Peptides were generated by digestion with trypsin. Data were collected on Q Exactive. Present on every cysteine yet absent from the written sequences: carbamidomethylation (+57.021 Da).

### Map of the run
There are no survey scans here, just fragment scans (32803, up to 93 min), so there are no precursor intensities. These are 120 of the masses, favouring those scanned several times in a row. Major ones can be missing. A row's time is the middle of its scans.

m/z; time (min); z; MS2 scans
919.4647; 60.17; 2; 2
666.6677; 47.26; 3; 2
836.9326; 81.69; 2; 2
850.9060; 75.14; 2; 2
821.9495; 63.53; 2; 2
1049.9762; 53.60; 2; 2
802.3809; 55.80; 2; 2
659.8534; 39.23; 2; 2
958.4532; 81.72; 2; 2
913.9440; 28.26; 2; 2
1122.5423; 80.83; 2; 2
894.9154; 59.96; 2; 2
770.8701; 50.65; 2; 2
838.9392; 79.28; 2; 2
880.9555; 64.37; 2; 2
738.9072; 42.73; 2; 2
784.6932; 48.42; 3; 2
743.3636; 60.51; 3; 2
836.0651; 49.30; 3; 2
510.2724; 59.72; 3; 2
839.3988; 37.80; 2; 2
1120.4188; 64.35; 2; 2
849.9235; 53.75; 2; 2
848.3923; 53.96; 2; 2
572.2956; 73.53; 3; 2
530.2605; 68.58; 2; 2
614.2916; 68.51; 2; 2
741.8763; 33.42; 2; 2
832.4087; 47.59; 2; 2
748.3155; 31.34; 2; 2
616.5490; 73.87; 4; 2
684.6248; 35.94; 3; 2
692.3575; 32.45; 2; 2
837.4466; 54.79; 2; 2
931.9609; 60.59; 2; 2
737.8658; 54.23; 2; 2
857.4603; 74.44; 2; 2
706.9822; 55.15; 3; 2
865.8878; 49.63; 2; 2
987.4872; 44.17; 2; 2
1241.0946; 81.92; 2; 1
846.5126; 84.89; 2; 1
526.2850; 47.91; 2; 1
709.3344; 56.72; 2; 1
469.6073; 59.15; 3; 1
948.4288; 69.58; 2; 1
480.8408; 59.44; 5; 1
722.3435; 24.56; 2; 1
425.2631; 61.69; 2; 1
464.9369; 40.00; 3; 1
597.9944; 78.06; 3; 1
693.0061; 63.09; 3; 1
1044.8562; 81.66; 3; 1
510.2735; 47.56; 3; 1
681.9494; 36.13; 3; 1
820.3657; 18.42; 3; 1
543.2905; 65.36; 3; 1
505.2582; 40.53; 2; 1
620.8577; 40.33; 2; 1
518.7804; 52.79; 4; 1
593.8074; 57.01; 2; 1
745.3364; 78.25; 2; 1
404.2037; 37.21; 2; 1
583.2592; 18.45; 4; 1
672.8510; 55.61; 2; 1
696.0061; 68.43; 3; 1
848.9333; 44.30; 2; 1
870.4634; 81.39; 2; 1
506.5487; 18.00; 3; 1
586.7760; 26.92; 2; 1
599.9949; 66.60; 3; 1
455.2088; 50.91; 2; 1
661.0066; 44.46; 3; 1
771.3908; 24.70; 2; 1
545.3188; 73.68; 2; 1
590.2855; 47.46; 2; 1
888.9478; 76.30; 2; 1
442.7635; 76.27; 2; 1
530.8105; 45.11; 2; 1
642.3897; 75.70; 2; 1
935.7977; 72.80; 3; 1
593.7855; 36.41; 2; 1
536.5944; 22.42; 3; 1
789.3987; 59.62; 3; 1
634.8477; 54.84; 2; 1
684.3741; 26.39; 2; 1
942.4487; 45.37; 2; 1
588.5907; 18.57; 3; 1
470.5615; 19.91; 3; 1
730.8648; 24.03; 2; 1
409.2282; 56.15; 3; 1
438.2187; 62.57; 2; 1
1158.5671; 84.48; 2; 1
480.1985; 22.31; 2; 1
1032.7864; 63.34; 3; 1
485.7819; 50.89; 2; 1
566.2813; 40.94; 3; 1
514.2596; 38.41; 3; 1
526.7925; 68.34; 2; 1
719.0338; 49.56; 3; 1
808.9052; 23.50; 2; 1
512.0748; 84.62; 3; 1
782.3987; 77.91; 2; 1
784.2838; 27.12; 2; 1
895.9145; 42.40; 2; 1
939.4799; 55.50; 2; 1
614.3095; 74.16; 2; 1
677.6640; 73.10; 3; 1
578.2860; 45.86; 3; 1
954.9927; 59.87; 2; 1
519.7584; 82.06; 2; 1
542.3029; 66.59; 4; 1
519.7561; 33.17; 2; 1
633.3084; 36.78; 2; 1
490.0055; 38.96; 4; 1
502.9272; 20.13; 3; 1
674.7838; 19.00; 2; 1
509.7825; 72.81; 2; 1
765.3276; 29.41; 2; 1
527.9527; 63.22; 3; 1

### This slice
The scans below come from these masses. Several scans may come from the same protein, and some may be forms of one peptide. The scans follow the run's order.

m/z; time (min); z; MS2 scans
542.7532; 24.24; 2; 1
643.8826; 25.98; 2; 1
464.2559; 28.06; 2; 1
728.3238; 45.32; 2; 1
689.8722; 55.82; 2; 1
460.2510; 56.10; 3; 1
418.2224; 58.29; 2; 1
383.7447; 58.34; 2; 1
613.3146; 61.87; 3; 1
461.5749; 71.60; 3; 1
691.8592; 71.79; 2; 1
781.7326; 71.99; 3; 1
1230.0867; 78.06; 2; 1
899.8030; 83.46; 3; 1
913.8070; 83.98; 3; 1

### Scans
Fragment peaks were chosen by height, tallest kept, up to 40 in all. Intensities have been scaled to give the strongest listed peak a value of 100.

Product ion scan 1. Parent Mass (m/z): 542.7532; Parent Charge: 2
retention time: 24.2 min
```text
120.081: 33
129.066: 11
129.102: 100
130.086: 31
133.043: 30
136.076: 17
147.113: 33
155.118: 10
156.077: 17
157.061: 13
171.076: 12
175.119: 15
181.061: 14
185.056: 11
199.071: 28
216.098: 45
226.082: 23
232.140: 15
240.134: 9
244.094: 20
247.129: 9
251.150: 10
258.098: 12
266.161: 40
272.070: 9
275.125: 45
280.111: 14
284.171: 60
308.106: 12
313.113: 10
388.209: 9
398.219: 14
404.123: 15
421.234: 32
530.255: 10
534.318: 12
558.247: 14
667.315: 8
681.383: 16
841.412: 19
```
Peak annotations: y1 = 147.113, y2 = 284.171, y3 = 421.234, y4 = 534.318, y5 = 681.383, y6 = 841.412, b2 = 244.094, b3 = 404.123, y1-H2O = 129.102, y1-NH3 = 130.086, y2-H2O = 266.161, b2-H2O = 226.082, a2 = 216.098, internal-LHH = 388.209, internal-FLH = 398.219, internal-CFLH = 558.247, imm(F) = 120.081, imm(C(cam)) = 133.043
Candidates, best first:
1) NECFLHHK (99%)

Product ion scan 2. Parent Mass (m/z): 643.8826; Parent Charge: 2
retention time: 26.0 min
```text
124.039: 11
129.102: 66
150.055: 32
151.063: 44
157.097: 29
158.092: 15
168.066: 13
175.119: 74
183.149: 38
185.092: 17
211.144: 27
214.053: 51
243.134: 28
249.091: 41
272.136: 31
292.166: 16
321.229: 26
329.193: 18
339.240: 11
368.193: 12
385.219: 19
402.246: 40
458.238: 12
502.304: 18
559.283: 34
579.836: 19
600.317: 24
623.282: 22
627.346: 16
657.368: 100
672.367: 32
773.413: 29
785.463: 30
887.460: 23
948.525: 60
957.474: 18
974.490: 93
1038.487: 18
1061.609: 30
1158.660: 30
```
Peak annotations: y1 = 175.119, y6 = 657.368, y7 = 785.463, y8 = 948.525, y9 = 1061.609, y10 = 1158.660, y10++ = 579.836, b3 = 339.240, b4 = 502.304, y1-NH3 = 158.092, b3-H2O = 321.229
Candidates, best first:
1) KPIYKPGQTVR (99%)

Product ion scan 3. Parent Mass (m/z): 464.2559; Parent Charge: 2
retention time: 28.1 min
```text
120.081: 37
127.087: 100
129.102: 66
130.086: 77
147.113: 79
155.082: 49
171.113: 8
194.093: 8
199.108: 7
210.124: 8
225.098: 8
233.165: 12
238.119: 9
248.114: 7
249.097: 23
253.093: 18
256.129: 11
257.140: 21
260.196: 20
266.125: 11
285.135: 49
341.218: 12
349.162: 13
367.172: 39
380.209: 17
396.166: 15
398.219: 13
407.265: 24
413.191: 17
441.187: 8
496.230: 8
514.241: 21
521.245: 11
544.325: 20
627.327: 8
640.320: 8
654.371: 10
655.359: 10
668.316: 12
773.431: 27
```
Peak annotations: y1 = 147.113, y2 = 260.196, y3 = 407.265, y4 = 544.325, y6 = 773.431, b2 = 155.082, b3 = 256.129, b5 = 521.245, b6 = 668.316, y1-H2O = 129.102, y1-NH3 = 130.086, y5-NH3 = 655.359, b3-H2O = 238.119, a2 = 127.087, a6 = 640.320, internal-PT-CO = 171.113, internal-PT = 199.108, internal-HF-CO = 257.140, internal-QH = 266.125, internal-HF = 285.135, internal-TQH-H2O = 349.162, internal-TQH = 367.172, internal-HFI = 398.219, internal-QHF = 413.191, internal-TQHF = 514.241, imm(F) = 120.081
Candidates, best first:
1) GPTQHFIK (99%)

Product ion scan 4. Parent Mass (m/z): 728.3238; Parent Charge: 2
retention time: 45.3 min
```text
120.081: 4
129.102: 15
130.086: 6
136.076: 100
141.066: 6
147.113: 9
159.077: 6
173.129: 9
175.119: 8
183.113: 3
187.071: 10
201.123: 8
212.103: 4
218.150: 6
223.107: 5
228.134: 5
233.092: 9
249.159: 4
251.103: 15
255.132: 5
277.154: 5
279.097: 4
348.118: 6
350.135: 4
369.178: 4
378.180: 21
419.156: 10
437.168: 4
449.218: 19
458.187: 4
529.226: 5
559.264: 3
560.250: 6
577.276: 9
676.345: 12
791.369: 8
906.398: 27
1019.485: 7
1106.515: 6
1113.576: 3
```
Peak annotations: y1 = 147.113, y2 = 218.150, y3 = 378.180, y4 = 449.218, y5 = 577.276, y6 = 676.345, y7 = 791.369, y8 = 906.398, y9 = 1019.485, y10 = 1106.515, b2 = 187.071, b3 = 350.135, b4 = 437.168, y1-H2O = 129.102, y1-NH3 = 130.086, y2-NH3 = 201.123, y5-NH3 = 560.250, b4-H2O = 419.156, a2 = 159.077, internal-YS-CO = 223.107, internal-VQ = 228.134, internal-YS-H2O = 233.092, internal-YS = 251.103, internal-DY = 279.097, internal-N(deam)DVQ = 458.187, imm(Y) = 136.076
Candidates, best first:
1) ADYSLN(deam)DVQACAK (99%)

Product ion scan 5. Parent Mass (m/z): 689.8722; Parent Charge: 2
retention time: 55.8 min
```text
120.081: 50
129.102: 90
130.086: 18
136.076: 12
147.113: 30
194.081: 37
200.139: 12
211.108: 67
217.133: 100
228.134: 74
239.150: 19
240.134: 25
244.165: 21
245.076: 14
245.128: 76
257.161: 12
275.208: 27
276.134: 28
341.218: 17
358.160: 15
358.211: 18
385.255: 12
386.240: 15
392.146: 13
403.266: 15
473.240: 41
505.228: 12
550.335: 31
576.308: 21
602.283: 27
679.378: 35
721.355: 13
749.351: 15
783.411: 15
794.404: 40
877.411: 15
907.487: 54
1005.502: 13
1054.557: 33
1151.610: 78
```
Peak annotations: y1 = 147.113, y2 = 275.208, y3 = 403.266, y4 = 550.335, y5 = 679.378, y6 = 794.404, y7 = 907.487, y8 = 1054.557, y9 = 1151.610, y9++ = 576.308, b2 = 228.134, y1-H2O = 129.102, y1-NH3 = 130.086, y3-H2O = 385.255, y3-NH3 = 386.240, b2-NH3 = 211.108, a2 = 200.139, internal-PF-CO = 217.133, internal-DE = 245.076, internal-PF = 245.128, internal-QK = 257.161, internal-FQ = 276.134, internal-LDE = 358.160, internal-PFL = 358.211, internal-DEF = 392.146, internal-PFLD = 473.240, internal-FLDE = 505.228, internal-PFLDE = 602.283, internal-PFLDEF = 749.351, imm(F) = 120.081
Candidates, best first:
1) VQPFLDEFQKK (99%)

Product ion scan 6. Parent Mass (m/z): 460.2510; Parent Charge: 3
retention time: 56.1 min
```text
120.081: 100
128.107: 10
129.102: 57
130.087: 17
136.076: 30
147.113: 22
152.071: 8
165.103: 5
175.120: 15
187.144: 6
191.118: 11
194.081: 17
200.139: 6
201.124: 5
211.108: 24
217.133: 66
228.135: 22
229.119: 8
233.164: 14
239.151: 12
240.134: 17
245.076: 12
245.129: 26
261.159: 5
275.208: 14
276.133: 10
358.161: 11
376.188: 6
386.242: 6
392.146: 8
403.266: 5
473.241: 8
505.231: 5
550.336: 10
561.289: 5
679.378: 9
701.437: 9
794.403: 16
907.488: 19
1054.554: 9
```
The same neutral mass as scan 5, at another charge and at about the same time. Recurring here: that scan's y1, y2, y3, y4, y5, y6, y7 and y8.
Peak annotations: y1 = 147.113, y2 = 275.208, y3 = 403.266, y4 = 550.336, y5 = 679.378, y6 = 794.403, y7 = 907.488, y8 = 1054.554, b2 = 228.135, y1-H2O = 129.102, y1-NH3 = 130.087, y3-NH3 = 386.242, b2-NH3 = 211.108, a2 = 200.139, internal-LD-CO = 201.124, internal-PF-CO = 217.133, internal-LD = 229.119, internal-FL-CO = 233.164, internal-DE = 245.076, internal-PF = 245.129, internal-FL = 261.159, internal-FQ = 276.133, internal-LDE = 358.161, internal-FLD = 376.188, internal-DEF = 392.146, internal-PFLD = 473.241, internal-FLDE = 505.231, imm(F) = 120.081
Candidates, best first:
1) VQPFLDEFQKK (99%)

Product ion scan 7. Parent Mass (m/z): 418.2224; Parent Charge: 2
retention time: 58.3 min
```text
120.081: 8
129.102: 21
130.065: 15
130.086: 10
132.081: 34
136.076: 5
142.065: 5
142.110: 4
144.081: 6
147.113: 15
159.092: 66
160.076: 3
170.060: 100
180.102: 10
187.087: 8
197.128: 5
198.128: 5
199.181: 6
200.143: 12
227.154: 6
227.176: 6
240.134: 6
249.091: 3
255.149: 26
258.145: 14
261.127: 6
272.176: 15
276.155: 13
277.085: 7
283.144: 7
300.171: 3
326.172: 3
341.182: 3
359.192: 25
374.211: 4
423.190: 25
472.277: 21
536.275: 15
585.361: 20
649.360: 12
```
Peak annotations: y1 = 147.113, y2 = 276.155, y3 = 423.190, y4 = 536.275, y1-H2O = 129.102, y1-NH3 = 130.086, y2-H2O = 258.145, y3-CH4SO = 359.192, y4-CH4SO = 472.277
Candidates, best first:
1) NKGLM(ox)EK (75%)

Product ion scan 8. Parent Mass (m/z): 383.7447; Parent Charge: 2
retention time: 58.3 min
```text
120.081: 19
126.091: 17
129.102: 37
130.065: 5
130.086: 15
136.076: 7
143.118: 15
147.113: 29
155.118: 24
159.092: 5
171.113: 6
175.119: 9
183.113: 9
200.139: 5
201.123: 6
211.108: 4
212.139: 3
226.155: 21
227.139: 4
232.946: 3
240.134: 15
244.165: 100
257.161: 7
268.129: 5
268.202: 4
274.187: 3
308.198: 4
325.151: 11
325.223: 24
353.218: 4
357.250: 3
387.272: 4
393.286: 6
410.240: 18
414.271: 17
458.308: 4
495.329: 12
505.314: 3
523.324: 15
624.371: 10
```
Peak annotations: y1 = 147.113, y2 = 244.165, y3 = 357.250, b4 = 410.240, b5 = 523.324, y1-H2O = 129.102, y1-NH3 = 130.086, y2-H2O = 226.155, y2-NH3 = 227.139, b5-H2O = 505.314, a5 = 495.329, internal-PIP = 308.198
Candidates, best first:
1) PSKPIPK (60%)

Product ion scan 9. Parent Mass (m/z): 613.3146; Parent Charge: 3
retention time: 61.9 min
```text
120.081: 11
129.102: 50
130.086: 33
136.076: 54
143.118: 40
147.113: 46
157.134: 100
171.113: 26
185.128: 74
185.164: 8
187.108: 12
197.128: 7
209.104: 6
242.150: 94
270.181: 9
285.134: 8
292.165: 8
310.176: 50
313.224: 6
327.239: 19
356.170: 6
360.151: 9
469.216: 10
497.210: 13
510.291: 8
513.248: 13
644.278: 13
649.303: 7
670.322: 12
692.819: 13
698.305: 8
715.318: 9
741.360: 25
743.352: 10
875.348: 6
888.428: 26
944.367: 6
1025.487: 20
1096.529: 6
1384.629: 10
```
Peak annotations: y1 = 147.113, y2 = 310.176, y4 = 510.291, y5 = 670.322, y6 = 741.360, y7 = 888.428, y8 = 1025.487, y8++ = 513.248, y9 = 1096.529, y11++ = 649.303, y12 = 1384.629, y12++ = 692.819, b2 = 185.128, b3 = 242.150, y1-H2O = 129.102, y1-NH3 = 130.086, y2-H2O = 292.165, a2 = 157.134, internal-GL-CO = 143.118, internal-GL = 171.113, internal-VS = 187.108, internal-AH = 209.104, internal-GLV = 270.181, internal-HF = 285.134, internal-AHF = 356.170, internal-SSNA = 360.151, imm(F) = 120.081, imm(Y) = 136.076
Candidates, best first:
1) LAGLVSSNAHFACSLYK (99%)

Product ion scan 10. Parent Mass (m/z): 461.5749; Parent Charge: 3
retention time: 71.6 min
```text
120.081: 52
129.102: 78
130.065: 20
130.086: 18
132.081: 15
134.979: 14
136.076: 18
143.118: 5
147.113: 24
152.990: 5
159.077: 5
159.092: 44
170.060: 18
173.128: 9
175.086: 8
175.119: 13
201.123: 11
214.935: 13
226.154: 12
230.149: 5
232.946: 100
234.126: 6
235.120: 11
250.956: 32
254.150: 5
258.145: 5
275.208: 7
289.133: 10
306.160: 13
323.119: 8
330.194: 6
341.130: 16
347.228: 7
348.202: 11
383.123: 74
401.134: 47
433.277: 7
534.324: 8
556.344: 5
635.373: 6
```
Peak annotations: y1 = 147.113, y2 = 275.208, y4 = 433.277, y5 = 534.324, y6 = 635.373, y1-H2O = 129.102, y1-NH3 = 130.086, a2 = 306.160, imm(F) = 120.081, imm(W) = 159.092
Candidates, best first:
1) WFWDLTTGTKK (99%)

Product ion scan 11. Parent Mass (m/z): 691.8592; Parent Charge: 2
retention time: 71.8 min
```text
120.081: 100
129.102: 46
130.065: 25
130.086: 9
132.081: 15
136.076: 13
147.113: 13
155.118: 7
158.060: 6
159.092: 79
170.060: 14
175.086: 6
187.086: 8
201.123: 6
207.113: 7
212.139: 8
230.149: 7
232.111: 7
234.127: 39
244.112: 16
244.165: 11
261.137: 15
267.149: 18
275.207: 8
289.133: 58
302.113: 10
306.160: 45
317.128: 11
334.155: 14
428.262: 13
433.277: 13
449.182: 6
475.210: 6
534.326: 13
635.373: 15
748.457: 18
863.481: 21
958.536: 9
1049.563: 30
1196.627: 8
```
Same neutral mass as scan 10, at another charge and at about the same time. Recurring here: that scan's y1, y2, y4, y5 and y6.
Peak annotations: y1 = 147.113, y2 = 275.207, y4 = 433.277, y5 = 534.326, y6 = 635.373, y7 = 748.457, y8 = 863.481, y9 = 1049.563, y10 = 1196.627, b2 = 334.155, y1-H2O = 129.102, y1-NH3 = 130.086, a2 = 306.160, internal-TK-H2O = 212.139, internal-TK = 230.149, internal-WD = 302.113, internal-FWD = 449.182, imm(F) = 120.081, imm(W) = 159.092
Candidates, best first:
1) WFWDLTTGTKK (99%)

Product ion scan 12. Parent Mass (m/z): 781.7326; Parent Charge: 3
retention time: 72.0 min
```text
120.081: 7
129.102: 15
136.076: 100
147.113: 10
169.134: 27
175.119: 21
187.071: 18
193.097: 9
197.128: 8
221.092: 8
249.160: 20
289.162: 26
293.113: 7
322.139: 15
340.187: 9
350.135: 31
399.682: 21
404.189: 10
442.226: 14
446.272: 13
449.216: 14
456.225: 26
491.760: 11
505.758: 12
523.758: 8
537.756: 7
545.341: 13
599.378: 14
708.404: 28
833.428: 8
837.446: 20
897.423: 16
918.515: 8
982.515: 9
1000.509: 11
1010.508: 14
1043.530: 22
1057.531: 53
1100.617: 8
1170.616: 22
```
Peak annotations: y1 = 175.119, y4 = 446.272, y5 = 545.341, y6 = 708.404, y7 = 837.446, y8 = 1000.509, y9 = 1057.531, y10 = 1170.616, b2 = 197.128, b8 = 897.423, b8++ = 449.216, b9 = 1010.508, b9++ = 505.758, b8-CH4SO = 833.428, a2 = 169.134, a9 = 982.515, internal-DA = 187.071, internal-GY-CO = 193.097, internal-GY = 221.092, internal-YE = 293.113, internal-GYE = 350.135, imm(Y) = 136.076
Candidates, best first:
1) VPPRM(ox)DANLYLGYEYVTAVR (99%)

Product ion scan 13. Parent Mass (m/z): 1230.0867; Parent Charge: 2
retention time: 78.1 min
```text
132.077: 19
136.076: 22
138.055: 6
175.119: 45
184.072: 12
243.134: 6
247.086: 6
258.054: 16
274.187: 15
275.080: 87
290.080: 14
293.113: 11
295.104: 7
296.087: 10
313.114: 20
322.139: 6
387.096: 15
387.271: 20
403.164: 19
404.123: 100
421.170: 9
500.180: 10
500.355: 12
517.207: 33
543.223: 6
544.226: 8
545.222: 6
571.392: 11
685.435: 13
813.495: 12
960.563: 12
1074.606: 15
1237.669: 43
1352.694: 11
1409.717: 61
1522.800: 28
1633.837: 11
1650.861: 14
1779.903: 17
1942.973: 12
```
Peak annotations: y1 = 175.119, y2 = 274.187, y3 = 387.271, y4 = 500.355, y5 = 571.392, y6 = 685.435, y7 = 813.495, y8 = 960.563, y9 = 1074.606, y10 = 1237.669, y11 = 1352.694, y12 = 1409.717, y13 = 1522.800, y14 = 1650.861, y15 = 1779.903, y16 = 1942.973, b2 = 275.080, b3 = 404.123, b4 = 517.207, y14-NH3 = 1633.837, b2-NH3 = 258.054, b3-NH3 = 387.096, b4-NH3 = 500.180, a2 = 247.086, internal-EL = 243.134, internal-CE = 290.080, internal-YE = 293.113, internal-CEL = 403.164, internal-YEQ = 421.170, imm(Y) = 136.076
Candidates, best first:
1) NCELYEQLGDYNFQNALLVR (99%)

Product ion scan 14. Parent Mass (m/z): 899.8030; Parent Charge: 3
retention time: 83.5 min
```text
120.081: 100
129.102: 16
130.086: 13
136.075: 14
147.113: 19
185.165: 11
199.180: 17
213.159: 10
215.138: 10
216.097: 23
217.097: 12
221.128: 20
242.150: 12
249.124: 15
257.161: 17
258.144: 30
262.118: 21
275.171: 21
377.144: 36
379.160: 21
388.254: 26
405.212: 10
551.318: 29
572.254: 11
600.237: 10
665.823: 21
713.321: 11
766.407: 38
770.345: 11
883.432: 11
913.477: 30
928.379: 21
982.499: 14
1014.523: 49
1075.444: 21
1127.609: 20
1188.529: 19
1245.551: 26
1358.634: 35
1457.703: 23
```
Peak annotations: y1 = 147.113, y2 = 275.171, y3 = 388.254, y4 = 551.318, y6 = 766.407, y7 = 913.477, y8 = 1014.523, y9 = 1127.609, b2 = 262.118, b3 = 377.144, b8 = 928.379, b9 = 1075.444, b10 = 1188.529, b11 = 1245.551, b12 = 1358.634, b13 = 1457.703, y1-H2O = 129.102, y1-NH3 = 130.086, y2-H2O = 257.161, y2-NH3 = 258.144, internal-LV-CO = 185.165, internal-LV = 213.159, internal-IT = 215.138, internal-SQ = 216.097, internal-TF-CO = 221.128, internal-LQ = 242.150, internal-TF = 249.124, internal-SQY = 379.160, internal-QYL = 405.212, imm(F) = 120.081, imm(Y) = 136.075
Candidates, best first:
1) FNDVGEEHFIGLVLITFSQYLQK (99%)

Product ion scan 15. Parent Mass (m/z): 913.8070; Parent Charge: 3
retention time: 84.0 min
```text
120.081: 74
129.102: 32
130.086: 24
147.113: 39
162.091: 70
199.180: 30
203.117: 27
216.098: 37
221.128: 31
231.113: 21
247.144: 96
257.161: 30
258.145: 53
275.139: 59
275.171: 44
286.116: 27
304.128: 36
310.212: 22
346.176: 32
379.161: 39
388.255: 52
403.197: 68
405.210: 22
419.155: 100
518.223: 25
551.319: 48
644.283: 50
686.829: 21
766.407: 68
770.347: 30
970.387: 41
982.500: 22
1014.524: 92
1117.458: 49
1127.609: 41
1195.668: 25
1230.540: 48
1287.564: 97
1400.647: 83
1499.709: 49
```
Compared with scan 14, the neutral mass is about 42.01 Da heavier. The peaks in common include scan 14's y1, y2, y3, y4, y6, y8 and y9. Moved by the same mass: that scan's b2 to 304.128, b3 to 419.155, b8 to 970.387, b9 to 1117.458, b10 to 1230.540.
Peak annotations: y1 = 147.113, y2 = 275.171, y3 = 388.255, y4 = 551.319, y6 = 766.407, y8 = 1014.524, y9 = 1127.609, b2 = 304.128, b3 = 419.155, b4 = 518.223, b8 = 970.387, b9 = 1117.458, b10 = 1230.540, b11 = 1287.564, b11++ = 644.283, b12 = 1400.647, b13 = 1499.709, y1-H2O = 129.102, y1-NH3 = 130.086, y2-H2O = 257.161, y2-NH3 = 258.145, b2-H2O = 286.116, a1 = 162.091, internal-SQ = 216.098, internal-SQY = 379.161, internal-QYL = 405.210, imm(F) = 120.081
Candidates, best first:
1) (ac)-FNDVGEEHFIGLVLITFSQYLQK (85%)

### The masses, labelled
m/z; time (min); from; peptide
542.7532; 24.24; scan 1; NECFLHHK
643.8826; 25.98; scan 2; KPIYKPGQTVR
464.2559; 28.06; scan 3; GPTQHFIK
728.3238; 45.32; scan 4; ADYSLN(deam)DVQACAK
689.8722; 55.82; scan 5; VQPFLDEFQKK
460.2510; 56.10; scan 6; VQPFLDEFQKK
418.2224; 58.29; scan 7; NKGLM(ox)EK (uncertain)
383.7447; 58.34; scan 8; PSKPIPK (uncertain)
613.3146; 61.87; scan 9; LAGLVSSNAHFACSLYK
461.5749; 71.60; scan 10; WFWDLTTGTKK
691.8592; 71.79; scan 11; WFWDLTTGTKK
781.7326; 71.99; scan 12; VPPRM(ox)DANLYLGYEYVTAVR
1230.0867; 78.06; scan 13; NCELYEQLGDYNFQNALLVR
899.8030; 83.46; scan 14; FNDVGEEHFIGLVLITFSQYLQK
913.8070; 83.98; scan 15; (ac)-FNDVGEEHFIGLVLITFSQYLQK